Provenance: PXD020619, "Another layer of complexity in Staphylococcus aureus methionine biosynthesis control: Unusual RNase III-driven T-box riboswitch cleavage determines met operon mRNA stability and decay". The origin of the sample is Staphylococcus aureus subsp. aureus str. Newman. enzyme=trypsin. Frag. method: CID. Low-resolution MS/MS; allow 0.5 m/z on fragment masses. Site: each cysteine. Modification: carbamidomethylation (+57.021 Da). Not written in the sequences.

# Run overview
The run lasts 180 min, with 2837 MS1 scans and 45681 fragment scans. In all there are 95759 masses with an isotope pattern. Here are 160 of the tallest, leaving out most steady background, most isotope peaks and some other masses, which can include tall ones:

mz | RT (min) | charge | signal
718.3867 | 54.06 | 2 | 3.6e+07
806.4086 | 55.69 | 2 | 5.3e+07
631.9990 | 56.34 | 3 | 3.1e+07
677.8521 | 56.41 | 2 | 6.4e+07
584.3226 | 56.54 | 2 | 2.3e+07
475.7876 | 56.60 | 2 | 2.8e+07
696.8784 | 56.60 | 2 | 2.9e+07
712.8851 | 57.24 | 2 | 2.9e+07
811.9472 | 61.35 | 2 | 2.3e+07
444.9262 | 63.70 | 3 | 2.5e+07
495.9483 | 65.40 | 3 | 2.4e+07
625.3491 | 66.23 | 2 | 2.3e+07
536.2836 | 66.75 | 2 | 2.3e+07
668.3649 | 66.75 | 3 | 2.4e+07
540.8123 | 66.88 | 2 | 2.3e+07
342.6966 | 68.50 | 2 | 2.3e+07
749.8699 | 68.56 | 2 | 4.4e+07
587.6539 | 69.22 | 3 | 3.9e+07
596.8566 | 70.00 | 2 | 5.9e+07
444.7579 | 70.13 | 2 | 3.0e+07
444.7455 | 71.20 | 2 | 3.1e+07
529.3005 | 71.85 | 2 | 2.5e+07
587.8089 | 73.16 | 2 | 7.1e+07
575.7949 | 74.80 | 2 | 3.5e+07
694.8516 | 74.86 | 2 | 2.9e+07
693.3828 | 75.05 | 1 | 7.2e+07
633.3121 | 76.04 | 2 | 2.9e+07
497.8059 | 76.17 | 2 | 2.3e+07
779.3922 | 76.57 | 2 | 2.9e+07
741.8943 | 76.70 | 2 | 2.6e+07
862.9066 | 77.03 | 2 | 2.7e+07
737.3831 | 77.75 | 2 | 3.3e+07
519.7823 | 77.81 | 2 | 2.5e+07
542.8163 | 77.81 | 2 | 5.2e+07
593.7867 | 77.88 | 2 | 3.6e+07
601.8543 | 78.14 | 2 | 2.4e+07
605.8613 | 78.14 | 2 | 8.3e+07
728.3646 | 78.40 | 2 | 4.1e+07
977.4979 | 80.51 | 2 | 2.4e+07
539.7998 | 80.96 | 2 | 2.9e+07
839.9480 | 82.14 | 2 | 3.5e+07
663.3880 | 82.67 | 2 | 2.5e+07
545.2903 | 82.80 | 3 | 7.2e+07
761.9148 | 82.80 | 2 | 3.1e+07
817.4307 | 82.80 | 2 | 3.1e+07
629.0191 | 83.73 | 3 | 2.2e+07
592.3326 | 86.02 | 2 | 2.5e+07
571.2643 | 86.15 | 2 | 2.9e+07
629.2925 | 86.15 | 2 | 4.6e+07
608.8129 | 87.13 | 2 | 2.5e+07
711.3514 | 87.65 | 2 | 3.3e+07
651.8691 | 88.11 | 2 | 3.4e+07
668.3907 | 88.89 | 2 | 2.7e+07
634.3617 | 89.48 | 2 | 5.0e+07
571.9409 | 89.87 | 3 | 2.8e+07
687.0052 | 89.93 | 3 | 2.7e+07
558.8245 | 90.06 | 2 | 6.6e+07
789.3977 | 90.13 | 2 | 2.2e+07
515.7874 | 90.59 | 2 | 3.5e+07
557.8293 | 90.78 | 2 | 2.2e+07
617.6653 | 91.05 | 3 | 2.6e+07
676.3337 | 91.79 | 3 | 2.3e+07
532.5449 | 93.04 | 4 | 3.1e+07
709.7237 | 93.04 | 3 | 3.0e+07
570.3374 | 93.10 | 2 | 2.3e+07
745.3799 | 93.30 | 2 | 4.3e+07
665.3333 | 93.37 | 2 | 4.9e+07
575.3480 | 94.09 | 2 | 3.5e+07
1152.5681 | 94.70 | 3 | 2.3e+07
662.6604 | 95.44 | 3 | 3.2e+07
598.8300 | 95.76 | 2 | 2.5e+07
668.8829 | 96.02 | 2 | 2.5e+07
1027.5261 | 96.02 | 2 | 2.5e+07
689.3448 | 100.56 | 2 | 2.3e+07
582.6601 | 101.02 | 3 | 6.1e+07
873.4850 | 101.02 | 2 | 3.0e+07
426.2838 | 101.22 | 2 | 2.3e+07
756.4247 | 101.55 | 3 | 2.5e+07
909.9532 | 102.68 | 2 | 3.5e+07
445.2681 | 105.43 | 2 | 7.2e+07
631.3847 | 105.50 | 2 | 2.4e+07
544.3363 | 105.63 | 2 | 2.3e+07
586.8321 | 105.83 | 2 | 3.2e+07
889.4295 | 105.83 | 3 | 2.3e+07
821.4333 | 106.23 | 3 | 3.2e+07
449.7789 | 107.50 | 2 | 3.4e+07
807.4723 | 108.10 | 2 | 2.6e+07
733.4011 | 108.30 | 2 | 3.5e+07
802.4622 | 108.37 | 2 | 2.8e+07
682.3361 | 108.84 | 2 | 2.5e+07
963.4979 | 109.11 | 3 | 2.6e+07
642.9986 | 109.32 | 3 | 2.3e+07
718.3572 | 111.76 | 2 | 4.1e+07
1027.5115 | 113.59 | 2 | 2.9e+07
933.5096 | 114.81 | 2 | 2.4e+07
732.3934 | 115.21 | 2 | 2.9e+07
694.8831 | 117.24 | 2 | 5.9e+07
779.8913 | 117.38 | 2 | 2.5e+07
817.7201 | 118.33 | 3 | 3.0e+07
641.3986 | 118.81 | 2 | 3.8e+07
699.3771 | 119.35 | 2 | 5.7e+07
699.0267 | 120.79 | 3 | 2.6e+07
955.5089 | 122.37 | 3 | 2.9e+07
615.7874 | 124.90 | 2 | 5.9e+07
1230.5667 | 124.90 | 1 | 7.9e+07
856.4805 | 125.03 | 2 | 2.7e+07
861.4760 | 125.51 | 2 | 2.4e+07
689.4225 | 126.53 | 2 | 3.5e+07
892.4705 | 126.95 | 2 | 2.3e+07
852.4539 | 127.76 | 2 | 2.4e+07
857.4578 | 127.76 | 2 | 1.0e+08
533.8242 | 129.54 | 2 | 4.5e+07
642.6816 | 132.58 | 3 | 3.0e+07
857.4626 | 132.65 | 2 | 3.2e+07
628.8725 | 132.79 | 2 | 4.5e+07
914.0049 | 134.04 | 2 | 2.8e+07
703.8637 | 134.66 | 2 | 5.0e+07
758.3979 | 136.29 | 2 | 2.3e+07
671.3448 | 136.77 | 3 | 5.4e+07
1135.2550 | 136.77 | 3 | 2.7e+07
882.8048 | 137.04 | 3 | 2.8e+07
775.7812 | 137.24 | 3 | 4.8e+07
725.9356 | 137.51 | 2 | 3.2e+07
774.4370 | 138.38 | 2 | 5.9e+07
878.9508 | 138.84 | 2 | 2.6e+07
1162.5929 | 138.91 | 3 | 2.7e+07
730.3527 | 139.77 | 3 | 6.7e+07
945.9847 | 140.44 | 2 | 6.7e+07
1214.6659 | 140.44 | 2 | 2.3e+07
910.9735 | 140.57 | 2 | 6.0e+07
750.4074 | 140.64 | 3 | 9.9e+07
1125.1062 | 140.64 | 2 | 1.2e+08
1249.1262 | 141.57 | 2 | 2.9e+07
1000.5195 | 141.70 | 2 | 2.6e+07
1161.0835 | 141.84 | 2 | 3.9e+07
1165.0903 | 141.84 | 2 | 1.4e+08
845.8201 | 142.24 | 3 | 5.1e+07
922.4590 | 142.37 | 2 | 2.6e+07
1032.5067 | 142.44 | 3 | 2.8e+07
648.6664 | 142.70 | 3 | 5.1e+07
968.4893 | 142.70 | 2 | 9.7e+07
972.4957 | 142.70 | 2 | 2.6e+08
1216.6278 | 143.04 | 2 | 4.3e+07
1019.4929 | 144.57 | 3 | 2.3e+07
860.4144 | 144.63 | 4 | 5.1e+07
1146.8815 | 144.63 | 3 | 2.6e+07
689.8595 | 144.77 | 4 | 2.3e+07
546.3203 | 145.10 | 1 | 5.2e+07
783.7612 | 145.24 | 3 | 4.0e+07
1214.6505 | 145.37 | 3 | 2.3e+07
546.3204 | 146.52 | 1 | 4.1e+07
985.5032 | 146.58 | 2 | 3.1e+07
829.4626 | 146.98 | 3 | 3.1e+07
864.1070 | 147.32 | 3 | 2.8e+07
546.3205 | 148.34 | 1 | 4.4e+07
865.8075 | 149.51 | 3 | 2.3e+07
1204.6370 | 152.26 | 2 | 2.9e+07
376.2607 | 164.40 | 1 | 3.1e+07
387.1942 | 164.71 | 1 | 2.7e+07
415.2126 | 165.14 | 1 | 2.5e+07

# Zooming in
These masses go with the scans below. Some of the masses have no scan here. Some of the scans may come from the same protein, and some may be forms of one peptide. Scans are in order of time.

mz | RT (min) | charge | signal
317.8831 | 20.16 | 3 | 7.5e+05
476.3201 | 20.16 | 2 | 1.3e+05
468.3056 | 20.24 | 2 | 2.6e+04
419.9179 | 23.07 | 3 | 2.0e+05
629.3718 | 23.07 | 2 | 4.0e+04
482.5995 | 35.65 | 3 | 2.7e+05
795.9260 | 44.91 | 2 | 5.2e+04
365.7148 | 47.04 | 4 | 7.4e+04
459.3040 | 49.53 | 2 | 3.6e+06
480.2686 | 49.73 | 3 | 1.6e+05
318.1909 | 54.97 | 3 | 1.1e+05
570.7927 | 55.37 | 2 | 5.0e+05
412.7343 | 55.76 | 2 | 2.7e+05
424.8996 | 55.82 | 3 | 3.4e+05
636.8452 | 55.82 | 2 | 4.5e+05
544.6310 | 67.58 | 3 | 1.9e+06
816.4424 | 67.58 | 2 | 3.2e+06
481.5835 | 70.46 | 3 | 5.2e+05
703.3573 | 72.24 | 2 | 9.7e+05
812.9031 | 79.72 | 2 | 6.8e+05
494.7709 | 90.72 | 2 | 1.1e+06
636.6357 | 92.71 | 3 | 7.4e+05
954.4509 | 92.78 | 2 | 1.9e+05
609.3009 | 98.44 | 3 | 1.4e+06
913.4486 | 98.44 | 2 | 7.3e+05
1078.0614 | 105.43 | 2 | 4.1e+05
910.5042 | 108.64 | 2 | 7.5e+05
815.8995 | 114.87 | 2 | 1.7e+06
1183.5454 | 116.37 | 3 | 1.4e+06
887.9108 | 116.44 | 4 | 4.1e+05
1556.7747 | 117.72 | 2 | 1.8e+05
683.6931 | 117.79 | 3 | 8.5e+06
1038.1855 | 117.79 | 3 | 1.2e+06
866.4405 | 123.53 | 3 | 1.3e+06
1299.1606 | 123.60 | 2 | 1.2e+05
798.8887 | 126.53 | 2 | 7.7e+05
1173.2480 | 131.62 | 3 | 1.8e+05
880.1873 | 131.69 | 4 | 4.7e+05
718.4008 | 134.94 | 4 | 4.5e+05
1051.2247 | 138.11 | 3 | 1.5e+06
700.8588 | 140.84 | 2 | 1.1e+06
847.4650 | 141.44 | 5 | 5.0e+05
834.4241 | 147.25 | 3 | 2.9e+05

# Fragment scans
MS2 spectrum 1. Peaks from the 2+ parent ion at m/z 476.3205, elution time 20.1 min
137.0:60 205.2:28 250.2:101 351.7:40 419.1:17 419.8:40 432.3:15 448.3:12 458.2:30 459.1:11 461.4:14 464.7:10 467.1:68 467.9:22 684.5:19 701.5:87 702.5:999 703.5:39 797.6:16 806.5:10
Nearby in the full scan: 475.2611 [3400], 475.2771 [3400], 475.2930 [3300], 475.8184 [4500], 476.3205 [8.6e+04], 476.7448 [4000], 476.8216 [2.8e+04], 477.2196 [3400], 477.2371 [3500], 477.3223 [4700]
Call: IK[Label:13C(6)15N(2)]PHVTIK[Label:13C(6)15N(2)] (99%)
Peak identities: {"702.5": "y6", "250.2": "b2", "137.0": "y1-H2O", "351.7": "y6^2", "419.8": "y7^2", "703.5": "y6 13C", "797.6": "b7"}

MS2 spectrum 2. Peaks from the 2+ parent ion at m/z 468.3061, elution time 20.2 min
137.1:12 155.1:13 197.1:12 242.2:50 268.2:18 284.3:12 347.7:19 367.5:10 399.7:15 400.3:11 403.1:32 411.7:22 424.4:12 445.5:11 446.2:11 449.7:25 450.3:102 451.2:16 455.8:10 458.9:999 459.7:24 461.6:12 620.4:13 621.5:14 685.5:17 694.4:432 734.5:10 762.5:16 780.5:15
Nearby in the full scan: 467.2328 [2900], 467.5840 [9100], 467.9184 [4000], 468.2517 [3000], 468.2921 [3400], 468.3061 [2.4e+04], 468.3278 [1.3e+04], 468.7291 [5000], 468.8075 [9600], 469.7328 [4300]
Call: IKPHVTIK (70%)
Peak identities: {"458.9": "p-H2O^2", "694.4": "y6", "411.7": "y7^2"}

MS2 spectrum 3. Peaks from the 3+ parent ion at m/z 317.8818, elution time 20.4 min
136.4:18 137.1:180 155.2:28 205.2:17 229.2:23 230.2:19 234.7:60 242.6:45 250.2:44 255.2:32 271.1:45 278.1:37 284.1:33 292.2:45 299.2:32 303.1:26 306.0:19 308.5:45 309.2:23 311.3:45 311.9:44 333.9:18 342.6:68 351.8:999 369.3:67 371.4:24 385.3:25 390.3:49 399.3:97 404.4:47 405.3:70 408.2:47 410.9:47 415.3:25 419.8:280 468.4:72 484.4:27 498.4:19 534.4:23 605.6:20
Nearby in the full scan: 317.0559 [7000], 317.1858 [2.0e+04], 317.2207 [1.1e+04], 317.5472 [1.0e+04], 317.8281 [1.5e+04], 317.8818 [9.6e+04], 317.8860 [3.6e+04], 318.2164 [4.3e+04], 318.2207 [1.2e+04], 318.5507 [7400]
Call: IK[Label:13C(6)15N(2)]PHVTIK[Label:13C(6)15N(2)] (99%)
Peak identities: {"351.8": "y6^2", "419.8": "y7^2", "137.1": "y1-H2O", "399.3": "b7^2", "468.4": "y4", "369.3": "y3", "155.2": "y1", "484.4": "b4"}

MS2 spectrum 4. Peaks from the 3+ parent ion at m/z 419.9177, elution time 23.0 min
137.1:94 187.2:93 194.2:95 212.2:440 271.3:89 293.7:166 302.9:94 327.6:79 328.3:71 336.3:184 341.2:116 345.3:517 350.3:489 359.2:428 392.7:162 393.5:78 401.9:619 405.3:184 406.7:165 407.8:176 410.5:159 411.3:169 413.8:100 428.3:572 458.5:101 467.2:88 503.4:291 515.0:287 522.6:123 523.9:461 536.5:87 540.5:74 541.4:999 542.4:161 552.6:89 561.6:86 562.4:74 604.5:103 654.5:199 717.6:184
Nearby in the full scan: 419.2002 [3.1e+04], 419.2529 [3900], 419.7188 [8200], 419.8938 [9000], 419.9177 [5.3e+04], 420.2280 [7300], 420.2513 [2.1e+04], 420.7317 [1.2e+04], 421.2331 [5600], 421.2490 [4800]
Call: R[Label:13C(6)15N(4)]K[Label:13C(6)15N(2)]AETLISEGK[Label:13C(6)15N(2)] (99%)
Peak identities: {"541.4": "y5", "428.3": "y4", "523.9": "b9^2", "212.2": "y2", "359.2": "b6^2", "503.4": "b4", "515.0": "b9-H2O^2", "654.5": "y6", "717.6": "b6", "411.3": "y4-NH3", "542.4": "y5 13C", "341.2": "y3", "604.5": "b5", "302.9": "b5^2", "271.3": "y5^2", "552.6": "b10^2", "327.6": "y6^2"}

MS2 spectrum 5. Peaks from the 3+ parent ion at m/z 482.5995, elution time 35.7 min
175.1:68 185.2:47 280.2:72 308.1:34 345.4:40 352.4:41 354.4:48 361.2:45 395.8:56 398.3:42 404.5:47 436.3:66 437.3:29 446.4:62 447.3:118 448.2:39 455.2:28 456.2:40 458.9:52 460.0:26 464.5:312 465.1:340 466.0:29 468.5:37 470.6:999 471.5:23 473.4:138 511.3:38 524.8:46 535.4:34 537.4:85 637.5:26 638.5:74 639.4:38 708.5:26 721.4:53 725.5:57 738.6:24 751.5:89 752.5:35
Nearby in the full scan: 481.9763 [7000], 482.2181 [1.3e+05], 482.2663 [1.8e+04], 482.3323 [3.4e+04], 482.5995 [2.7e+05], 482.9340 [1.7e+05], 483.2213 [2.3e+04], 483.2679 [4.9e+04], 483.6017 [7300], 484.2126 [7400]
Call: QAHVVGESTTPAIK[Label:13C(6)15N(2)] (70%)
Peak identities: {"537.4": "y5", "638.5": "y6", "725.5": "y7", "721.4": "b7", "361.2": "b7^2", "639.4": "y6 13C", "535.4": "b5"}

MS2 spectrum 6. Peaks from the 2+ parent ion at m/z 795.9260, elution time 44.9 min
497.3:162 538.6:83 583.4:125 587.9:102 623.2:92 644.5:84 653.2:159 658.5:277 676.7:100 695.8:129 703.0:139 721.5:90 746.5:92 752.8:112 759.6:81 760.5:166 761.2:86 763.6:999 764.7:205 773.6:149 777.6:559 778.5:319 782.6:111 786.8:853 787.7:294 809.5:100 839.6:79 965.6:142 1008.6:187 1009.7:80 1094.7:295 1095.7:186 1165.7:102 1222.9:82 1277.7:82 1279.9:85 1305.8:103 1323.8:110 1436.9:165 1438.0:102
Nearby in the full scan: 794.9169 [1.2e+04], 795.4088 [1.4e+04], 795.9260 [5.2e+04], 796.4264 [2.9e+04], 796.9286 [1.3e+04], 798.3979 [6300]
Call: SVTER[Label:13C(6)15N(4)]PEGVEAGTLK[Label:13C(6)15N(2)] (99%)
Peak identities: {"786.8": "p-H2O^2", "1094.7": "b10", "1008.6": "y10", "1095.7": "b10 13C", "1436.9": "b14", "497.3": "y5", "965.6": "b9", "703.0": "y13^2", "583.4": "b5", "752.8": "y14^2", "782.6": "y8", "1323.8": "b13", "1305.8": "b13-H2O", "1438.0": "b14 13C", "587.9": "y11^2", "1165.7": "b11", "809.5": "b7", "1009.7": "y10 13C"}

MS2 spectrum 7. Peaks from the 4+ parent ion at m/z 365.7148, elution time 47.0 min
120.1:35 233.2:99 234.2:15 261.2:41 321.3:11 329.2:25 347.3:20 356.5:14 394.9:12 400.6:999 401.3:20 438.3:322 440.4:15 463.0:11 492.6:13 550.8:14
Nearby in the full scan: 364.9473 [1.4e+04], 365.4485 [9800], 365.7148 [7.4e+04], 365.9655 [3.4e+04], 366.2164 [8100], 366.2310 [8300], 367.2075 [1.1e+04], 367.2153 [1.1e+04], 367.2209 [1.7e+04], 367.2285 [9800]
Call: FLVDR[Label:13C(6)15N(4)]EGNVVK[Label:13C(6)15N(2)]R[Label:13C(6)15N(4)] (85%)
Peak identities: {"400.6": "y10^3", "438.3": "y11^3", "233.2": "a2", "261.2": "b2", "329.2": "y8^3"}

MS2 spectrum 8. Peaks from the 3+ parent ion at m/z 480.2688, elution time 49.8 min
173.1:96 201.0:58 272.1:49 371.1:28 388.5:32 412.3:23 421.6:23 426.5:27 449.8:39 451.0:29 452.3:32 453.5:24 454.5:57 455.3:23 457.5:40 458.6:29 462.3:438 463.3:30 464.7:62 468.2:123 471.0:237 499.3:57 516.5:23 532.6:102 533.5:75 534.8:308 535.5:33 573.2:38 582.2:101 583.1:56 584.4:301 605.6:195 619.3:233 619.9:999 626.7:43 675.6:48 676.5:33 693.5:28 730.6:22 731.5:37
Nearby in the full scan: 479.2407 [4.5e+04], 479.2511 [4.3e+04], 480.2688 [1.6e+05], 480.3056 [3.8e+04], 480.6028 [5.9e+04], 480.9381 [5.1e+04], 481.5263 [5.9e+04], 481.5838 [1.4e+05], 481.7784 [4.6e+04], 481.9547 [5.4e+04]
Call: SLAVAVYNHYK[Label:13C(6)15N(2)]R[Label:13C(6)15N(4)] (99%)
Peak identities: {"619.9": "y10^2", "534.8": "y8^2", "584.4": "y9^2", "173.1": "a2", "201.0": "b2", "499.3": "y7^2", "272.1": "b3", "449.8": "y6^2", "371.1": "b4"}

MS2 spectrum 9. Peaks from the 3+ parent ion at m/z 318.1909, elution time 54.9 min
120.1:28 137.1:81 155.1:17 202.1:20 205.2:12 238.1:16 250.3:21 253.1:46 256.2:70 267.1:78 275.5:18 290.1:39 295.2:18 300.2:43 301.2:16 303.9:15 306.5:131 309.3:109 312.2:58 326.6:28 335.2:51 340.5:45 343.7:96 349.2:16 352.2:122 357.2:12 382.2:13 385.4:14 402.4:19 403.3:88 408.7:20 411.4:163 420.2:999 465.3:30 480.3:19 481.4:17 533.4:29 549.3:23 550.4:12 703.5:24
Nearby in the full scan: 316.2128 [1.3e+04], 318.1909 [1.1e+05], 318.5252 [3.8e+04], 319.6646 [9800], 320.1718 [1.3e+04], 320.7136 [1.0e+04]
Call: IK[Label:13C(6)15N(2)]WNFTK[Label:13C(6)15N(2)] (99%)
Peak identities: {"420.2": "y6^2", "411.4": "y6-H2O^2", "352.2": "y5^2", "343.7": "y5-NH3^2 or y5-H2O^2", "403.3": "y3", "137.1": "y1-H2O", "256.2": "y2", "533.4": "b4-NH3", "120.1": "imm(F)", "703.5": "y5", "250.3": "b2"}

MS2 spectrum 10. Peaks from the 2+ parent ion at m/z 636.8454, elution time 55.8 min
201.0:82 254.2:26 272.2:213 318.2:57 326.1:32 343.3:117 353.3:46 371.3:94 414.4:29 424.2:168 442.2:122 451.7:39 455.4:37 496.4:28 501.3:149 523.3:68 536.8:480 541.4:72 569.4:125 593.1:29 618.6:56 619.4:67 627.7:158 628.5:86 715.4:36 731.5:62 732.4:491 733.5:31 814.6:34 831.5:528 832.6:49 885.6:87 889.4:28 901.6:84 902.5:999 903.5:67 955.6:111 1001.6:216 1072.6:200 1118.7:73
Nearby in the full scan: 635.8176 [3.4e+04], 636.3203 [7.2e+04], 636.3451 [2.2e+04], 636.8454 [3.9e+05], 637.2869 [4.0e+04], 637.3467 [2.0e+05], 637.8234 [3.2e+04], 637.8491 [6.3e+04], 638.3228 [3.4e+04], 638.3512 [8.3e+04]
Against scan 8, this peptide measures about 166.11 Da lighter. The peaks in common include that scan's b3 and b4. Moved by the same mass, divided by the ion's charge: that scan's y8^2 to 451.7 (y7^2 here), y9^2 to 501.3 (y8^2 here), y10^2 to 536.8 (y9^2 here).
Call: SLAVAVYNHYK[Label:13C(6)15N(2)] (99%)
Peak identities: {"902.5": "y7", "831.5": "y6", "732.4": "y5", "536.8": "y9^2", "1001.6": "y8", "272.2": "b3", "1072.6": "y9", "424.2": "b5-H2O", "627.7": "p-H2O^2", "501.3": "y8^2", "569.4": "y4", "442.2": "b5", "343.3": "a4", "955.6": "b9", "371.3": "b4", "885.6": "y7-NH3", "1118.7": "b10", "541.4": "b6", "523.3": "b6-H2O", "903.5": "y7 13C", "318.2": "y2", "832.6": "y6 13C", "353.3": "b4-H2O", "451.7": "y7^2", "455.4": "y3", "715.4": "y5-NH3", "814.6": "y6-NH3", "733.5": "y5 13C", "414.4": "a5", "254.2": "b3-H2O"}

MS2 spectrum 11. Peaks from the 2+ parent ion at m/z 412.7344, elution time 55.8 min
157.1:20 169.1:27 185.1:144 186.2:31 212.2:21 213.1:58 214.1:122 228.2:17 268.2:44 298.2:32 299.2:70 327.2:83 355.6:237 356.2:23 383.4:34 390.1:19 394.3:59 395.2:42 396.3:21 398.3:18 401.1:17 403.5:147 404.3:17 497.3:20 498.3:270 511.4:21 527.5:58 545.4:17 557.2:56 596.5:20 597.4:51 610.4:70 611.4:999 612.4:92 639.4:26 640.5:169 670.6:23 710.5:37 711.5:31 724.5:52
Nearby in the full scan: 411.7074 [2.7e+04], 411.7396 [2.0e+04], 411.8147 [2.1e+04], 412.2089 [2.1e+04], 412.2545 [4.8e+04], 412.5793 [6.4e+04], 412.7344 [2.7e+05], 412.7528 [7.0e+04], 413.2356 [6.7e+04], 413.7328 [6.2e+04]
Call: GGVIDDIK[Label:13C(6)15N(2)] (99%)
Peak identities: {"611.4": "y5", "498.3": "y4", "355.6": "y6^2", "403.5": "p-H2O^2", "214.1": "b3", "612.4": "y5 13C", "327.2": "b4", "299.2": "a4", "557.2": "b6", "268.2": "y2", "710.5": "y6", "383.4": "y3"}

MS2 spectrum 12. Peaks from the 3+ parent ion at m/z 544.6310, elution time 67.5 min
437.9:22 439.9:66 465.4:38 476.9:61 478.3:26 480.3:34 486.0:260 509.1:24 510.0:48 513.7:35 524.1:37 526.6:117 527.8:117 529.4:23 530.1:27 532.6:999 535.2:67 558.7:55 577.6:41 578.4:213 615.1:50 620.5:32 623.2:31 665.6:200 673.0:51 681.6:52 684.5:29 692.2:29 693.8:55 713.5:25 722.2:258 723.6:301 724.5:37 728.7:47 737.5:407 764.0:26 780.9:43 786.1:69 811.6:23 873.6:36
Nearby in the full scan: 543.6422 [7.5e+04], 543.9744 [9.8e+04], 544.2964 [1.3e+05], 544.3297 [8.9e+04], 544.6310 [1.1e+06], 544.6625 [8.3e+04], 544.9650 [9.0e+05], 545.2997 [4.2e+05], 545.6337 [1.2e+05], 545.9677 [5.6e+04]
Call: ASSFK[Label:13C(6)15N(2)]PTNNVIYFK[Label:13C(6)15N(2)] (99%)
Peak identities: {"737.5": "y12^2", "578.4": "y4", "665.6": "b12^2", "527.8": "b10^2", "465.4": "y3", "620.5": "y10^2", "529.4": "b5"}

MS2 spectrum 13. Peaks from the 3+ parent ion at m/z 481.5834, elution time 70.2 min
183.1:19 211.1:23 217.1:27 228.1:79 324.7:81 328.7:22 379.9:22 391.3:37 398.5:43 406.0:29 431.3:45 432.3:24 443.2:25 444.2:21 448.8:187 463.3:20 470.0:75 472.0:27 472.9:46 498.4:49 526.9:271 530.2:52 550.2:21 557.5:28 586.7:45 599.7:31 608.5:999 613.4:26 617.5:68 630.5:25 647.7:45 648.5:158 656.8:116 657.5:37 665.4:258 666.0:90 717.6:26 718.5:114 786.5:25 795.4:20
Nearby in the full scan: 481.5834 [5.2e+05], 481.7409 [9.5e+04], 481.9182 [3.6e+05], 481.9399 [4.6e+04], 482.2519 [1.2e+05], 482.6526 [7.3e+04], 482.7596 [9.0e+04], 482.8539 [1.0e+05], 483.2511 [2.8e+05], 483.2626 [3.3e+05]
Call: LNYGVTFPMHQK[Label:13C(6)15N(2)] (99%)
Peak identities: {"608.5": "y10^2", "526.9": "y9^2", "665.4": "y11^2", "448.8": "y7^2", "648.5": "y5 or b6", "656.8": "y11-H2O^2 or y11-NH3^2", "324.7": "b6^2 or y5^2", "228.1": "b2", "498.4": "y8^2", "431.3": "b4-NH3", "391.3": "b3"}

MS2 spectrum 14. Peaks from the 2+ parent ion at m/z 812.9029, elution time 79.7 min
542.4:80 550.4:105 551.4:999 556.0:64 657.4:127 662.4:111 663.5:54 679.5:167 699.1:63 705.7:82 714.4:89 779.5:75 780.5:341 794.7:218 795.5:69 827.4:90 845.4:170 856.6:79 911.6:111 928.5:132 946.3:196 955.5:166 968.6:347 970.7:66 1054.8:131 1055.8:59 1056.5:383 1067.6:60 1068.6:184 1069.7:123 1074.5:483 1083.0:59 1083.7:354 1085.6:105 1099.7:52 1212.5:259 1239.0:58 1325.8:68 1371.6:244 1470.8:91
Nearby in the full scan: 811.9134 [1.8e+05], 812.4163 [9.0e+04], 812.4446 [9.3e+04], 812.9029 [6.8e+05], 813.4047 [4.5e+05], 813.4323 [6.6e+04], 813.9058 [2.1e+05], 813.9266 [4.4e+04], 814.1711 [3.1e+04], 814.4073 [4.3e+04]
Call: GIELEDGMTQPAEVK[Label:13C(6)15N(2)] (99%)
Peak identities: {"551.4": "y5", "1074.5": "b10", "1056.5": "b10-H2O", "1083.7": "y10", "968.6": "y9", "780.5": "y7", "1212.5": "y11", "1371.6": "b13", "946.3": "b9", "845.4": "b8", "679.5": "y6", "928.5": "b9-H2O", "657.4": "b6", "911.6": "y8", "662.4": "y6-NH3", "1470.8": "b14", "827.4": "b8-H2O", "714.4": "b7", "542.4": "b5", "1325.8": "y12"}

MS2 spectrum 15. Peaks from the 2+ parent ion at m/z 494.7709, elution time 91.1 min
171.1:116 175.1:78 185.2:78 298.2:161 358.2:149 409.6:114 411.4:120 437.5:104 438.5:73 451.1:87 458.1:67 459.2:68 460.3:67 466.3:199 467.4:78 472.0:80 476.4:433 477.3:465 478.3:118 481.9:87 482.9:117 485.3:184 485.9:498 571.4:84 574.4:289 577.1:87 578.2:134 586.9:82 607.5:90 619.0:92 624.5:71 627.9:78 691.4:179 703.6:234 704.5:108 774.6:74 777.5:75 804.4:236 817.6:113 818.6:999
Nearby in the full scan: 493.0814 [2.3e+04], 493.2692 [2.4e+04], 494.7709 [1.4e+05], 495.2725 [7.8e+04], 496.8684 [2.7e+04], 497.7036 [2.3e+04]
Call: GIDEYLIR[Label:13C(6)15N(4)] (99%)
Peak identities: {"818.6": "y6", "485.9": "p-H2O^2", "574.4": "y4", "804.4": "b7", "703.6": "y5", "466.3": "y7^2", "691.4": "b6", "298.2": "y2", "578.2": "b5", "411.4": "y3", "171.1": "b2", "704.5": "y5 13C", "185.2": "y1"}

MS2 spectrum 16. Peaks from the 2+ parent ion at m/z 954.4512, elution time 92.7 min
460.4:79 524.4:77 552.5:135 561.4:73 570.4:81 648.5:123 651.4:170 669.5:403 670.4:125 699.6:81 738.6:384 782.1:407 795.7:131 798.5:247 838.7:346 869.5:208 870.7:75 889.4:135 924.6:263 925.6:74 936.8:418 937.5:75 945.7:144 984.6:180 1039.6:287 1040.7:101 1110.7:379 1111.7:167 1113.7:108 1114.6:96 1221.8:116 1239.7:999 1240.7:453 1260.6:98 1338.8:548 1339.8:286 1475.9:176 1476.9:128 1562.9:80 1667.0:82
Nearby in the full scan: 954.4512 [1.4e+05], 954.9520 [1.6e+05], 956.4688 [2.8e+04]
Call: MTLSHVEADEFSTFASK[Label:13C(6)15N(2)] (99%)
Peak identities: {"1239.7": "y11", "1338.8": "y12", "1240.7": "y11 13C", "782.1": "y14^2", "669.5": "b6", "738.6": "y13^2", "1110.7": "y10", "838.7": "y15^2", "1039.6": "y9", "1339.8": "y12 13C", "924.6": "y8", "798.5": "b7", "869.5": "b8", "984.6": "b9", "1475.9": "y13", "651.4": "b6-H2O", "1111.7": "y10 13C", "945.7": "p-H2O^2", "552.5": "b5-H2O", "795.7": "y7", "1476.9": "y13 13C", "670.4": "b6 13C", "648.5": "y6", "1113.7": "b10", "1040.7": "y9 13C", "1260.6": "b11", "1114.6": "b10 13C", "570.4": "b5", "1562.9": "y14", "460.4": "y4", "870.7": "b8 13C", "925.6": "y8 13C", "561.4": "y5"}

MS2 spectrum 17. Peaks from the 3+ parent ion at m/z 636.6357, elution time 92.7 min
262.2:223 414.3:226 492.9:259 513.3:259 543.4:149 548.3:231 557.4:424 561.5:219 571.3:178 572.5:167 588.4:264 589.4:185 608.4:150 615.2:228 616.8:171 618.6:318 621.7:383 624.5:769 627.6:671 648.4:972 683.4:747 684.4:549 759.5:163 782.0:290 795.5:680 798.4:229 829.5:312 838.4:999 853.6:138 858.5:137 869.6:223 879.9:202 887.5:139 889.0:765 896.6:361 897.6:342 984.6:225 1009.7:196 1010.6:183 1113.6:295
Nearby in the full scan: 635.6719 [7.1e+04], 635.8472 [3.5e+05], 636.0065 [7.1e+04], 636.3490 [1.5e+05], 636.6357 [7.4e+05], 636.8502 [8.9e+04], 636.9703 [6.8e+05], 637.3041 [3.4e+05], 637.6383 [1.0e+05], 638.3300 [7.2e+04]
The same neutral mass as scan 16, at another charge and at about the same time. Recurring here: that scan's b9, b10, y5, y6, y7, y14^2 and y15^2.
Call: MTLSHVEADEFSTFASK[Label:13C(6)15N(2)] (99%)
Peak identities: {"838.4": "y15^2", "648.4": "y6", "889.0": "y16^2", "795.5": "y7", "557.4": "b10^2", "1113.6": "b10", "782.0": "y14^2", "492.9": "b9^2 or y13^3", "548.3": "b10-H2O^2", "798.4": "b7 or b14^2", "984.6": "b9", "561.5": "y5", "543.4": "y5-H2O"}

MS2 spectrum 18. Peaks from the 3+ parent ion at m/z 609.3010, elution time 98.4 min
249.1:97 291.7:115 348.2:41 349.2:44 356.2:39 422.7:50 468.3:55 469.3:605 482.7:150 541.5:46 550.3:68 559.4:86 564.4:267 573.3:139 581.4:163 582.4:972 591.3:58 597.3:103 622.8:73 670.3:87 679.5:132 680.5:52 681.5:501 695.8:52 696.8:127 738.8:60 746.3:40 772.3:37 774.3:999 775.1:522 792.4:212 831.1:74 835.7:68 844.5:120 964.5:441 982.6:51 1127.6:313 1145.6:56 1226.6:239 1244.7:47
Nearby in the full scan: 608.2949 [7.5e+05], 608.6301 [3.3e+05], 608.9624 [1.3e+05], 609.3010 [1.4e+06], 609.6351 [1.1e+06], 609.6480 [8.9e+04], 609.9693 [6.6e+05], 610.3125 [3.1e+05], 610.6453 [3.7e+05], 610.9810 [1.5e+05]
Call: EIMDHLNEYVIGQEK[Label:13C(6)15N(2)] (90%)
Peak identities: {"582.4": "y5", "469.3": "y4", "681.5": "y6", "964.5": "b8-H2O", "1127.6": "b9-H2O", "564.4": "y5-H2O or b9-H2O^2", "1226.6": "b10-H2O", "792.4": "y13^2", "482.7": "b8-H2O^2", "573.3": "b9^2", "679.5": "b11^2", "844.5": "y7", "291.7": "y5^2", "670.3": "b11-H2O^2", "622.8": "b10^2", "1145.6": "b9", "982.6": "b8", "422.7": "y7^2", "1244.7": "b10", "356.2": "b3-H2O", "772.3": "b13^2"}

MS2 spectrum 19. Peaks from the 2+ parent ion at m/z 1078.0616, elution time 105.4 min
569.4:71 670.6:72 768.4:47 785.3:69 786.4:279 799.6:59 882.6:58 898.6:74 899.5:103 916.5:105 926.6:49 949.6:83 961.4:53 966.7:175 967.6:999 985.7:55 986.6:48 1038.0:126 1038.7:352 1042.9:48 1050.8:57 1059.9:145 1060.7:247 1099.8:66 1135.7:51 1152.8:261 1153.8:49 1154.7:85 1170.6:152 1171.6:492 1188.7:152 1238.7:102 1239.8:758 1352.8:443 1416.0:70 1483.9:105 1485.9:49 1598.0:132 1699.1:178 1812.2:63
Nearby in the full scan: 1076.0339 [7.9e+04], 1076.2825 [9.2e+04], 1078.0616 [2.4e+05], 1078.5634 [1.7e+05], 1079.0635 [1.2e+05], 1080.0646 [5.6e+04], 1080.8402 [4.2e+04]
Call: QSQITNMLSNAPAETSTLIK[Label:13C(6)15N(2)] (99%)
Peak identities: {"967.6": "y9", "1239.8": "y12", "1171.6": "b11-NH3", "1352.8": "y13", "1038.7": "y10", "786.4": "b7-NH3", "1152.8": "y11", "1699.1": "y16", "1170.6": "b11-H2O", "1188.7": "b11", "1598.0": "y15", "916.5": "b8", "1483.9": "y14", "899.5": "b8-NH3", "949.6": "y9-H2O", "898.6": "b8-H2O", "670.6": "y6", "569.4": "y5", "785.3": "b7-H2O", "1099.8": "b10-H2O", "1812.2": "y17", "799.6": "y7", "985.7": "b9-H2O", "1135.7": "y11-NH3", "1153.8": "y11 13C", "1485.9": "b14"}

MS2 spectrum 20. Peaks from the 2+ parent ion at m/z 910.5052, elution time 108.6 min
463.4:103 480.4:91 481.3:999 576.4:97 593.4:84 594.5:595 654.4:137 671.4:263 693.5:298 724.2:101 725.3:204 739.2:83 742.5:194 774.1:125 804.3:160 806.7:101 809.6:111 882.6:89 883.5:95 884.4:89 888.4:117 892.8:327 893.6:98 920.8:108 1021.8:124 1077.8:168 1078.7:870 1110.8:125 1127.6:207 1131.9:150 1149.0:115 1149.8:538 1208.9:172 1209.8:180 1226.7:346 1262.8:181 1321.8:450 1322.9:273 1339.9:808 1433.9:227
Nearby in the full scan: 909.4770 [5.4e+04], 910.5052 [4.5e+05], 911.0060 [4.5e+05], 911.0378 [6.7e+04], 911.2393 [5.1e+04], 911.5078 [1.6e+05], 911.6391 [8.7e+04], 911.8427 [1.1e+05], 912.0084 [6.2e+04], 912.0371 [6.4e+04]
Call: DSAIGNLAGTNIVLPAGTK[Label:13C(6)15N(2)] (50%); DSAIGNIAGTNIVLPAGTK[Label:13C(6)15N(2)] (50%)
Mass alone cannot separate the I and L versions.
Peak identities, assuming the first: {"481.3": "y5", "1078.7": "y11", "1339.9": "b14", "594.5": "y6", "1149.8": "y12", "1321.8": "b14-H2O", "1226.7": "b13", "693.5": "y7", "1322.9": "b14-H2O 13C", "671.4": "b7", "1433.9": "y15", "1127.6": "b12", "725.3": "b8-NH3", "742.5": "b8", "1262.8": "y13", "654.4": "b7-NH3", "774.1": "y16^2", "1021.8": "y10", "809.6": "y17^2", "920.8": "y9", "463.4": "y5-H2O", "576.4": "y6-H2O", "883.5": "b10-NH3"}

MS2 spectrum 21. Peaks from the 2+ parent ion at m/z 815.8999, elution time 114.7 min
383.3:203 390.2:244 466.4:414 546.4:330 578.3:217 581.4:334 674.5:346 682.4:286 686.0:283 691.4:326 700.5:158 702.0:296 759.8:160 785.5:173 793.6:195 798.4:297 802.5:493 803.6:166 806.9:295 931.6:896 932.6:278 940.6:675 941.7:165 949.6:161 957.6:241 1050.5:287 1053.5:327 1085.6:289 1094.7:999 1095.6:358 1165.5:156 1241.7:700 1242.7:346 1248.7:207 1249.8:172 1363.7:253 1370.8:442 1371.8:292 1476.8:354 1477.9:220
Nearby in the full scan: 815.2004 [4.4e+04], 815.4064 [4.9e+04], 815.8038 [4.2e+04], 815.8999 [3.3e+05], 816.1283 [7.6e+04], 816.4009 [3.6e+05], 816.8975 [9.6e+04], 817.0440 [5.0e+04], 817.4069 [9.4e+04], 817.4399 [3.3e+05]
Call: LFEFYEQQYDIK[Label:13C(6)15N(2)] (99%)
Peak identities: {"1094.7": "y8", "931.6": "y7", "1241.7": "y9", "802.5": "y6", "1370.8": "y10", "466.4": "y7^2", "1095.6": "y8 13C", "1476.8": "b11", "1242.7": "y9 13C", "674.5": "y5", "546.4": "y4", "806.9": "p-H2O^2", "1371.8": "y10 13C", "1085.6": "b8", "682.4": "b5-H2O", "686.0": "y10^2", "932.6": "y7 13C", "1363.7": "b10", "390.2": "b3", "957.6": "b7", "1477.9": "b11 13C", "1248.7": "b9", "383.3": "y3", "785.5": "y6-NH3", "1249.8": "b9 13C", "803.6": "y6 13C", "700.5": "b5"}

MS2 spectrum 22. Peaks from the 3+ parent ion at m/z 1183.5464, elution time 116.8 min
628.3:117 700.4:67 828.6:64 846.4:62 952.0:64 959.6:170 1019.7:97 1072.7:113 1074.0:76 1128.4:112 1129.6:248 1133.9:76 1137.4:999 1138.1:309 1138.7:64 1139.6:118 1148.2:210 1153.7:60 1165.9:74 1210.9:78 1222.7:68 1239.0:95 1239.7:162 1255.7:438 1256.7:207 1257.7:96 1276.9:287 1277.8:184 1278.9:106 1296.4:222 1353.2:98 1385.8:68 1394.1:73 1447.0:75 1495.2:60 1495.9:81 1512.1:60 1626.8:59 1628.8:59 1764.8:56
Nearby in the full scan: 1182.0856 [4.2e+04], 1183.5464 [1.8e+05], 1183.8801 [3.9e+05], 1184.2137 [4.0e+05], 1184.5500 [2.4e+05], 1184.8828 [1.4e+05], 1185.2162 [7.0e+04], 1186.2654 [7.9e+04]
Call: YK[Label:13C(6)15N(2)]DQGFVILGFPCNQFGGQEPGSGEEAAQNCK[Label:13C(6)15N(2)] (90%)
Peak identities: {"1137.4": "y21^2", "1255.7": "y12", "1276.9": "b11", "1129.6": "b10 or y31^3", "1256.7": "y12 13C", "1277.8": "b11 13C", "959.6": "b8", "628.3": "y5", "1072.7": "b9", "1128.4": "y21-H2O^2 or y21-NH3^2", "1239.0": "y23^2", "1210.9": "y22^2", "1138.7": "b20-H2O^2", "846.4": "b7", "1626.8": "y16"}

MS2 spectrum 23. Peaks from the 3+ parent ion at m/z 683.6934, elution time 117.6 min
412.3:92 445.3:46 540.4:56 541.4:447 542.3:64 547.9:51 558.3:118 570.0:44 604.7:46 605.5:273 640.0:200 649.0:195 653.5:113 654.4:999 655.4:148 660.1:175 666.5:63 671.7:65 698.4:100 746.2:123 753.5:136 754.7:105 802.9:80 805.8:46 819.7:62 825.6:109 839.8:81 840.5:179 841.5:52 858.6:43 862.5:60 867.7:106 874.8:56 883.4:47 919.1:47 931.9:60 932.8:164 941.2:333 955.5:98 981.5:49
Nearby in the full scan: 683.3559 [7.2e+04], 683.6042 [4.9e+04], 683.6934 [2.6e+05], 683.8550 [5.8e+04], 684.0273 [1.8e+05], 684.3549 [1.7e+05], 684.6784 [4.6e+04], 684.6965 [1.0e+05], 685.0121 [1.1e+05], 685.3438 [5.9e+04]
Call: APFEIK[Label:13C(6)15N(2)]DGDLDSVIEQVR[Label:13C(6)15N(4)] (99%)
Peak identities: {"654.4": "y5", "541.4": "y4", "941.2": "y16^2", "605.5": "b11^2", "640.0": "b12-H2O^2", "649.0": "b12^2", "840.5": "y7", "660.1": "y17^3", "655.4": "y5 13C", "753.5": "y6", "746.2": "b14-H2O^2 or y13^2", "558.3": "b5", "867.7": "y15^2", "698.4": "b13^2", "955.5": "y8", "412.3": "y3", "802.9": "y14^2", "542.3": "y4 13C", "540.4": "b5-H2O", "841.5": "y7 13C", "547.9": "b10^2", "981.5": "b9", "883.4": "b16^2", "445.3": "b4", "858.6": "y15-H2O^2"}

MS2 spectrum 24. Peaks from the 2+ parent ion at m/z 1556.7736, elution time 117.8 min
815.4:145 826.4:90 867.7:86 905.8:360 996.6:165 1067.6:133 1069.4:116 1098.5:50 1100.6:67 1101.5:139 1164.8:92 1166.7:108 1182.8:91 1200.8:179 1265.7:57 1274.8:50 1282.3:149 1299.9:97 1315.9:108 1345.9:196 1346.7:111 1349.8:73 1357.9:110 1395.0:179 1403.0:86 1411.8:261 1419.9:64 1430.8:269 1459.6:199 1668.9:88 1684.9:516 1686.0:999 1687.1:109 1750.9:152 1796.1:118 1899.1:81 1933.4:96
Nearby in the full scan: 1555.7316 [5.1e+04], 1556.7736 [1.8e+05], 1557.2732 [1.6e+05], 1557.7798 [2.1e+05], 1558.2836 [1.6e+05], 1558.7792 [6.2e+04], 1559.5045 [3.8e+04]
Call: VVITAQTINEETEPELYDAEGNLINNSK[Label:13C(6)15N(2)] (90%)
Peak identities: {"1684.9": "y15", "1411.8": "b13-NH3", "1345.9": "y12", "1200.8": "y21^2", "996.6": "y9", "1750.9": "b16-NH3", "1067.6": "y10", "1069.4": "b10", "1299.9": "b12", "1182.8": "y11", "826.4": "b8", "867.7": "y8"}

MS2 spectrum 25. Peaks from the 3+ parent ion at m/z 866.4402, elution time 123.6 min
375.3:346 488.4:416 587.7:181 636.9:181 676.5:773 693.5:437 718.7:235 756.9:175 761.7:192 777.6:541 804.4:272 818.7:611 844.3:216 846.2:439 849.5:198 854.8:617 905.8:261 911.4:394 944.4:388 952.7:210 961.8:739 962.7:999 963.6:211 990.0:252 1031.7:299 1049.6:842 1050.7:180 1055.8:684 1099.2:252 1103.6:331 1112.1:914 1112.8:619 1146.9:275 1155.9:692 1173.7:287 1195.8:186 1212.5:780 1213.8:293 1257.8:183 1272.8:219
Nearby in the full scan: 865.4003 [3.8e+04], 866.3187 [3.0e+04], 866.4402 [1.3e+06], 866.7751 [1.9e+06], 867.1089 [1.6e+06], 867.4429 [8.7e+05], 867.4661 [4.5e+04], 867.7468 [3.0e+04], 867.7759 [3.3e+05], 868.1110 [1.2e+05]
Call: KCQSLQAIDEVLYSGQTGMLSLR (99%)
Peak identities: {"962.7": "y9", "1112.1": "b20^2", "1049.6": "y10", "1212.5": "b22^2 or y11", "676.5": "y6", "961.8": "b17^2", "1155.9": "b21^2", "1055.8": "b19^2", "818.7": "b14^2", "777.6": "y7 or y14^2", "693.5": "b12^2", "488.4": "y4", "911.4": "b16^2", "375.3": "y3", "1031.7": "y10-H2O", "1173.7": "b10", "1146.9": "b21-H2O^2 or y21-NH3^2", "905.8": "y8", "990.0": "b18^2", "1272.8": "b11", "963.6": "y9 13C", "952.7": "b17-H2O^2", "587.7": "b10^2", "636.9": "b11^2", "1050.7": "y10 13C"}

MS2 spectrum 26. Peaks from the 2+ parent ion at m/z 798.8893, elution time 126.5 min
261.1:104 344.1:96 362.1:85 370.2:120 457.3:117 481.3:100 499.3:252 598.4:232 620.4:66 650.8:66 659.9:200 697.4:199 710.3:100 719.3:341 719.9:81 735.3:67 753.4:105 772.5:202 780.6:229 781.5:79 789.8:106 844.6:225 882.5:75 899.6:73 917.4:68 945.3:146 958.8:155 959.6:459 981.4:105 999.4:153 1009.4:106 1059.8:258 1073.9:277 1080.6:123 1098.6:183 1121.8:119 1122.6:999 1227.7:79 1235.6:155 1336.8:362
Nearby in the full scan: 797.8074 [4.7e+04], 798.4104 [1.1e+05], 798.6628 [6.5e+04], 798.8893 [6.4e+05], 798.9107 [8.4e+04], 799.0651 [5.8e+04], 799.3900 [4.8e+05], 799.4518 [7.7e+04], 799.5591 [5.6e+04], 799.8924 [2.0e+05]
Call: METIYDFVVETNK[Label:13C(6)15N(2)] (99%)
Peak identities: {"1122.6": "y9", "959.6": "y8", "1336.8": "y11", "499.3": "y4", "598.4": "y5", "844.6": "y7", "659.9": "y11-H2O^2", "697.4": "y6", "1098.6": "b9", "1235.6": "y10", "999.4": "b8", "1080.6": "b9-H2O", "370.2": "y3", "457.3": "b4-H2O", "789.8": "p-H2O^2", "753.4": "b6", "981.4": "b8-H2O", "261.1": "b2", "481.3": "y4-H2O", "344.1": "b3-H2O", "362.1": "b3", "1227.7": "b10", "882.5": "b7-H2O", "735.3": "b6-H2O", "620.4": "b5-H2O"}

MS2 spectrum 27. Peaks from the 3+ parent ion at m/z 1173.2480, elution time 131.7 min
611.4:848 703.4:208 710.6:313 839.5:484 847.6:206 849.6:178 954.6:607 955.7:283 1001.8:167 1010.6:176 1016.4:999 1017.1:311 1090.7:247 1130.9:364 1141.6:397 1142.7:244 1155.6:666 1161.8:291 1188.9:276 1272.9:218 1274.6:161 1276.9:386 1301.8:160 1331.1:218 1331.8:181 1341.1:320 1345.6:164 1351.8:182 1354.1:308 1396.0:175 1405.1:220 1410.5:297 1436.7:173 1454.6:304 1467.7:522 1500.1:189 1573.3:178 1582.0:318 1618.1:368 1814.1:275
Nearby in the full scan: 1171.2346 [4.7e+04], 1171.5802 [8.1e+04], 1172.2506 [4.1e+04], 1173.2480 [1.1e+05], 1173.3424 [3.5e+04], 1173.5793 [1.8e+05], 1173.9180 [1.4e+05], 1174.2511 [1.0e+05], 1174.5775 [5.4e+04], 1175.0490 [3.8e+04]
Call: ENIDLNIYR[Label:13C(6)15N(4)]PLFGNGSSPDEWK[Label:13C(6)15N(2)]DEVPSIER[Label:13C(6)15N(4)] (99%)
Peak identities: {"1016.4": "y26^3", "611.4": "y5", "954.6": "y8", "1467.7": "y25^2", "839.5": "y7", "1141.6": "b9", "1276.9": "y10", "1618.1": "y13", "710.6": "y6", "1354.1": "y23^2", "1454.6": "b25^2", "1410.5": "y24^2", "955.7": "y8 13C", "1814.1": "b16", "1090.7": "y9", "1142.7": "b9 13C", "1405.1": "b24^2", "703.4": "y11^2", "1351.8": "b11", "1010.6": "y18^2", "1396.0": "b24-H2O^2", "1001.8": "y18-H2O^2"}

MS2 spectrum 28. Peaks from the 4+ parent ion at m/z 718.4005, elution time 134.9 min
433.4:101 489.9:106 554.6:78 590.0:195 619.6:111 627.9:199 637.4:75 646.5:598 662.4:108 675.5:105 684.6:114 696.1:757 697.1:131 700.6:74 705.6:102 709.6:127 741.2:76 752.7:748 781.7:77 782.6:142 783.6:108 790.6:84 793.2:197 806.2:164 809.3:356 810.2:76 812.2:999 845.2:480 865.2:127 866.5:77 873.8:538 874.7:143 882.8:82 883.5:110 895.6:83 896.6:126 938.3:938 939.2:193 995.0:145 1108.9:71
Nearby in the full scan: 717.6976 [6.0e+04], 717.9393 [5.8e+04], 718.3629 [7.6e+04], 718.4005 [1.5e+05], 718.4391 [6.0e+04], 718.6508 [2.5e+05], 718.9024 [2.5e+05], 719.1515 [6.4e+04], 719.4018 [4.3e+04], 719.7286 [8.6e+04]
Call: QPIVGCNNLEELLVLNAIHIPLHAGK[Label:13C(6)15N(2)] (99%)
Peak identities: {"812.2": "y22^3", "938.3": "y17^2", "696.1": "y13^2", "752.7": "y14^2", "646.5": "y12^2", "873.8": "y16^2", "845.2": "y23^3", "809.3": "y15^2", "627.9": "b11^2", "590.0": "y11^2", "995.0": "y18^2", "883.5": "b8", "790.6": "b14^2", "882.8": "y24^3", "781.7": "b14-H2O^2", "866.5": "b8-NH3", "741.2": "b13^2", "1108.9": "y20^2"}

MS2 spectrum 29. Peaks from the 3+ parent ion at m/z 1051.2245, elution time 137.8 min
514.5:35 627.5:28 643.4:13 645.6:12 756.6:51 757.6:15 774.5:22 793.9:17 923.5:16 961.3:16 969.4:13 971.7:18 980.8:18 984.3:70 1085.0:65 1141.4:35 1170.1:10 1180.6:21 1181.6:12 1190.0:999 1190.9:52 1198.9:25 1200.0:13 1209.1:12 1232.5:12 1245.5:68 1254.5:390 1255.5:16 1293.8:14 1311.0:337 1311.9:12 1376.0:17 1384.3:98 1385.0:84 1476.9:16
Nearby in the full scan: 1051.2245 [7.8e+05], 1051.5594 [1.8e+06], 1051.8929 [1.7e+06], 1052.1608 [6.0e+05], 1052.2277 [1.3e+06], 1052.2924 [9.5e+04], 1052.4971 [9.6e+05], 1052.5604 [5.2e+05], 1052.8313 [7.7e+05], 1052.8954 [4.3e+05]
Call: TVALFIEPISNPQMIAIDVKPYYQLCK (90%)
Peak identities: {"1190.0": "y20^2", "1254.5": "y21^2", "1311.0": "y22^2", "1384.3": "y23^2", "984.3": "y16^2", "1245.5": "y21-H2O^2", "1085.0": "y18^2", "756.6": "b7-H2O", "514.5": "b5-H2O", "1141.4": "y19^2", "627.5": "b6-H2O", "1198.9": "y9", "774.5": "b7", "757.6": "b7-H2O 13C", "1200.0": "y9 13C"}

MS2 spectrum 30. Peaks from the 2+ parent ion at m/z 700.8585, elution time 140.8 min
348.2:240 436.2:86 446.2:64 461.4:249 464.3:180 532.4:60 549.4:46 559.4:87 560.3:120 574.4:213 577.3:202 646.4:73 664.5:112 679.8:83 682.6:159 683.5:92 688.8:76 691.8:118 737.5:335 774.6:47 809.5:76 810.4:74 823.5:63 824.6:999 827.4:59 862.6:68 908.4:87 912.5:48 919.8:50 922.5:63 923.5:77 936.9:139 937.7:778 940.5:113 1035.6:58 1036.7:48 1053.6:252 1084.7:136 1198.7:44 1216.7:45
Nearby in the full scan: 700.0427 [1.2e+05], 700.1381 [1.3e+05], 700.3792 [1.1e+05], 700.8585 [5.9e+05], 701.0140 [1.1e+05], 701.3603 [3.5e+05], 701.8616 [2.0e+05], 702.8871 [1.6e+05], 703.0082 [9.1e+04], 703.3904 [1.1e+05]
Call: DSNFLSYLIYR[Label:13C(6)15N(4)] (99%)
Peak identities: {"824.6": "y6", "937.7": "y7", "737.5": "y5", "1053.6": "b9", "461.4": "y3", "348.2": "y2", "574.4": "y4", "577.3": "b5", "464.3": "b4", "1084.7": "y8", "560.3": "b5-NH3", "691.8": "p-H2O^2", "940.5": "b8", "664.5": "b6", "559.4": "b5-H2O", "923.5": "b8-NH3", "809.5": "b7-H2O", "646.4": "b6-H2O", "446.2": "b4-H2O", "922.5": "b8-H2O", "827.4": "b7", "1035.6": "b9-H2O", "912.5": "a8", "549.4": "a5", "1216.7": "b10"}

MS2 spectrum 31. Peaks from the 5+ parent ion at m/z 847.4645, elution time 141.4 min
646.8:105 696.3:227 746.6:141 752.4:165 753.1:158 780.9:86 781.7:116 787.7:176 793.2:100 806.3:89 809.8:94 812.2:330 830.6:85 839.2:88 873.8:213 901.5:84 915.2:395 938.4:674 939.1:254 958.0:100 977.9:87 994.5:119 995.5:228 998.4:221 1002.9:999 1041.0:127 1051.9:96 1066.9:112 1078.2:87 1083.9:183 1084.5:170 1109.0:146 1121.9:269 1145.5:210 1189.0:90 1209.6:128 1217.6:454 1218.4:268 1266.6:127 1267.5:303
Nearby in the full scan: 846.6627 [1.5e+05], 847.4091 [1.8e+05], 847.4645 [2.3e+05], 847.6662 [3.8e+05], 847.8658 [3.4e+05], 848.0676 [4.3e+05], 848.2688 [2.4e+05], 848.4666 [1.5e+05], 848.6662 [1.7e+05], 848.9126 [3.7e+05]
Against scan 28, the neutral mass is about 1362.71 Da heavier. The peaks in common include scan 28's y16^2, y17^2, y20^2 and y22^3.
Call: NLTEDDLAIELK[Label:13C(6)15N(2)]QPIVGCNNLEELLVLNAIHIPLHAGK[Label:13C(6)15N(2)] (90%)
Peak identities: {"1002.9": "y27^3", "938.4": "y17^2", "1217.6": "y22^2", "915.2": "y25^3", "812.2": "y22^3", "873.8": "y16^2", "1083.9": "y29^3", "1109.0": "y20^2", "746.6": "b13^2", "1209.6": "b11-H2O", "1066.9": "b19^2", "1051.9": "y19^2", "1189.0": "y21^2"}

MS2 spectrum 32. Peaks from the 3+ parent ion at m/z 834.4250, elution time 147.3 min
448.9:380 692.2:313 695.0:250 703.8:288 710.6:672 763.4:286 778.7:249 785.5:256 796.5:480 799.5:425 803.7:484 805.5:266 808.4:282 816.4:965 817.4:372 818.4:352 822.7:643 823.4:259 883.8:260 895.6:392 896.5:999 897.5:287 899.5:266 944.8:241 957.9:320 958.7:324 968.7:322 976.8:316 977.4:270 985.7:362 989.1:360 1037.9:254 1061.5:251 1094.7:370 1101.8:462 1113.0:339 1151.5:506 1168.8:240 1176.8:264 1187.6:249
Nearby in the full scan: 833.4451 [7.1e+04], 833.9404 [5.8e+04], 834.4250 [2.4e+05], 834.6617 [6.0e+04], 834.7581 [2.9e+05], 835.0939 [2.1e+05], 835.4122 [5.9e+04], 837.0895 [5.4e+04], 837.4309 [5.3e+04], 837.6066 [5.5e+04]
Call: SIIEESLIDIMFDVPSNENVTK[Label:13C(6)15N(2)] (45%)
Peak identities: {"896.5": "y8", "1151.5": "y20^2", "803.7": "b14^2", "799.5": "y7", "895.6": "b16^2", "448.9": "y8^2", "1094.7": "y19^2", "897.5": "y8 13C", "977.4": "y9-H2O", "695.0": "y12^2"}

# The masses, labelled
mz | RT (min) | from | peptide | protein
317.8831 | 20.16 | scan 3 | IK[Label:13C(6)15N(2)]PHVTIK[Label:13C(6)15N(2)] | NWMN_0885 (or a close relative)
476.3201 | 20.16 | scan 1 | IK[Label:13C(6)15N(2)]PHVTIK[Label:13C(6)15N(2)] | NWMN_0885 (or a close relative)
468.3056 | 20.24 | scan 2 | IKPHVTIK (uncertain) | NWMN_0885 (or a close relative), if the peptide is right
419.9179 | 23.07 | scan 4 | R[Label:13C(6)15N(4)]K[Label:13C(6)15N(2)]AETLISEGK[Label:13C(6)15N(2)] | rluB
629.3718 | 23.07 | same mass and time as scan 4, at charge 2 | R[Label:13C(6)15N(4)]K[Label:13C(6)15N(2)]AETLISEGK[Label:13C(6)15N(2)] | rluB
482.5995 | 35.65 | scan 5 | QAHVVGESTTPAIK[Label:13C(6)15N(2)] (uncertain) | Uncharacterized protein (A0A0H3KB62), if the peptide is right
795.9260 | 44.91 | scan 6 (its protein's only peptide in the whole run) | SVTER[Label:13C(6)15N(4)]PEGVEAGTLK[Label:13C(6)15N(2)] | mnaA (rests on one peptide)
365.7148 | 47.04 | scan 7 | FLVDR[Label:13C(6)15N(4)]EGNVVK[Label:13C(6)15N(2)]R[Label:13C(6)15N(4)] | bsaA
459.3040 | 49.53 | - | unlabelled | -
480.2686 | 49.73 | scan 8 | SLAVAVYNHYK[Label:13C(6)15N(2)]R[Label:13C(6)15N(4)] | clpX
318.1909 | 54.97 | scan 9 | IK[Label:13C(6)15N(2)]WNFTK[Label:13C(6)15N(2)] | bsaA
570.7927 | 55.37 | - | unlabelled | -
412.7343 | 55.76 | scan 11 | GGVIDDIK[Label:13C(6)15N(2)] | sodM
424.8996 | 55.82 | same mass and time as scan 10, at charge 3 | SLAVAVYNHYK[Label:13C(6)15N(2)] | clpX
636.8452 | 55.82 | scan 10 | SLAVAVYNHYK[Label:13C(6)15N(2)] | clpX
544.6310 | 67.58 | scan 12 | ASSFK[Label:13C(6)15N(2)]PTNNVIYFK[Label:13C(6)15N(2)] | NWMN_0885 (or a close relative)
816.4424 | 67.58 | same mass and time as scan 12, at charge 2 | ASSFK[Label:13C(6)15N(2)]PTNNVIYFK[Label:13C(6)15N(2)] | NWMN_0885 (or a close relative)
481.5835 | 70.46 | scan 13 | LNYGVTFPMHQK[Label:13C(6)15N(2)] | bsaA
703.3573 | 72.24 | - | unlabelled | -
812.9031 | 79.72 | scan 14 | GIELEDGMTQPAEVK[Label:13C(6)15N(2)] | rluB
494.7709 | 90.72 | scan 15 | GIDEYLIR[Label:13C(6)15N(4)] | homocysteine desulfhydrase (A0A0H3KEB2)
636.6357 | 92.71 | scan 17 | MTLSHVEADEFSTFASK[Label:13C(6)15N(2)] | Uncharacterized protein (A0A0H3KB62)
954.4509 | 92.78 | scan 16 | MTLSHVEADEFSTFASK[Label:13C(6)15N(2)] | Uncharacterized protein (A0A0H3KB62)
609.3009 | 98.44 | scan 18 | EIMDHLNEYVIGQEK[Label:13C(6)15N(2)] | clpX
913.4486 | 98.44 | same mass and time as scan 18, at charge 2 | EIMDHLNEYVIGQEK[Label:13C(6)15N(2)] | clpX
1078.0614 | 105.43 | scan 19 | QSQITNMLSNAPAETSTLIK[Label:13C(6)15N(2)] | Ribonuclease BN (A0A0H3K978)
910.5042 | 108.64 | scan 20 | DSAIGNLAGTNIVLPAGTK[Label:13C(6)15N(2)] (I or L uncertain) | Uncharacterized protein (A0A0H3KB62)
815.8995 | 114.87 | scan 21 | LFEFYEQQYDIK[Label:13C(6)15N(2)] | homocysteine desulfhydrase (A0A0H3KEB2)
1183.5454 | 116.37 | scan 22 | YK[Label:13C(6)15N(2)]DQGFVILGFPCNQFGGQEPGSGEEAAQNCK[Label:13C(6)15N(2)] | bsaA
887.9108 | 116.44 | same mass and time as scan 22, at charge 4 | YK[Label:13C(6)15N(2)]DQGFVILGFPCNQFGGQEPGSGEEAAQNCK[Label:13C(6)15N(2)] | bsaA
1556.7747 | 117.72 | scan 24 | VVITAQTINEETEPELYDAEGNLINNSK[Label:13C(6)15N(2)] | clpX
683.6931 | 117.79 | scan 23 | APFEIK[Label:13C(6)15N(2)]DGDLDSVIEQVR[Label:13C(6)15N(4)] | NWMN_0885
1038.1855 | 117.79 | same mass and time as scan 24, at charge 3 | VVITAQTINEETEPELYDAEGNLINNSK[Label:13C(6)15N(2)] | clpX
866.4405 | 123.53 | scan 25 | KCQSLQAIDEVLYSGQTGMLSLR | homocysteine desulfhydrase (A0A0H3KEB2)
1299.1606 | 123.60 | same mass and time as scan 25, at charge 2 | KCQSLQAIDEVLYSGQTGMLSLR | homocysteine desulfhydrase (A0A0H3KEB2)
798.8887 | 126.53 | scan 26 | METIYDFVVETNK[Label:13C(6)15N(2)] | bsaA
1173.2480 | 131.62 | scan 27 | ENIDLNIYR[Label:13C(6)15N(4)]PLFGNGSSPDEWK[Label:13C(6)15N(2)]DEVPSIER[Label:13C(6)15N(4)] | DinB-like domain-containing protein (A0A0H3KAS7)
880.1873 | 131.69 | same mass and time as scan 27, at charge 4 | ENIDLNIYR[Label:13C(6)15N(4)]PLFGNGSSPDEWK[Label:13C(6)15N(2)]DEVPSIER[Label:13C(6)15N(4)] | DinB-like domain-containing protein (A0A0H3KAS7)
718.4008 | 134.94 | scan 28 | QPIVGCNNLEELLVLNAIHIPLHAGK[Label:13C(6)15N(2)] | DinB-like domain-containing protein (A0A0H3KAS7)
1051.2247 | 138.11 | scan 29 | TVALFIEPISNPQMIAIDVKPYYQLCK | homocysteine desulfhydrase (A0A0H3KEB2)
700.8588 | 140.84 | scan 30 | DSNFLSYLIYR[Label:13C(6)15N(4)] | Ribonuclease BN (A0A0H3K978)
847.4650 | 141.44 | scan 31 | NLTEDDLAIELK[Label:13C(6)15N(2)]QPIVGCNNLEELLVLNAIHIPLHAGK[Label:13C(6)15N(2)] | DinB-like domain-containing protein (A0A0H3KAS7)
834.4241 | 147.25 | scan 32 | SIIEESLIDIMFDVPSNENVTK[Label:13C(6)15N(2)] (only a guess) | clpX, if the peptide is right

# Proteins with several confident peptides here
- Scans 1, 3, 12 and 23: 3 peptides of Putative phosphoesterase NWMN_0885 (NWMN_0885, A6QFM5). These scans cover residues 31-56 and 72-85 of its 169 residues. 2 of the peptides could also come from a close relative. Scan 2 may belong here too.
- Scans 4 and 14: 2 peptides of Pseudouridine synthase (rluB, A0A0H3K887). These scans cover residues 21-31 and 155-169 of its 245 residues.
- Scans 7, 9, 13, 22 and 26: 5 peptides of Glutathione peroxidase homolog BsaA (bsaA, P64290). These scans cover residues 1-13, 52-95 and 122-140 of its 158 residues.
- Scans 8, 10, 18 and 24: 4 peptides of ATP-dependent Clp protease ATP-binding subunit ClpX (clpX, A6QHK8). These scans cover residues 66-80, 84-95 and 390-417 of its 420 residues. Scan 32 may belong here too.
- Scans 15, 21, 25 and 29: 4 peptides of homocysteine desulfhydrase (NWMN_0351, A0A0H3KEB2). These scans cover residues 102-113, 133-159, 260-282 and 332-339 of its 367 residues.
- Scans 16, 17 and 20: 2 peptides of Uncharacterized protein (NWMN_0534, A0A0H3KB62). These scans cover residues 16-32 and 116-134 of its 182 residues. Scan 5 may belong here too.
- Scans 19 and 30: 2 peptides of Ribonuclease BN (NWMN_1821, A0A0H3K978). These scans cover residues 70-80 and 119-138 of its 405 residues.
- Scans 27, 28 and 31: 3 peptides of DinB-like domain-containing protein (NWMN_2591, A0A0H3KAS7). These scans cover residues 62-91 and 105-142 of its 154 residues.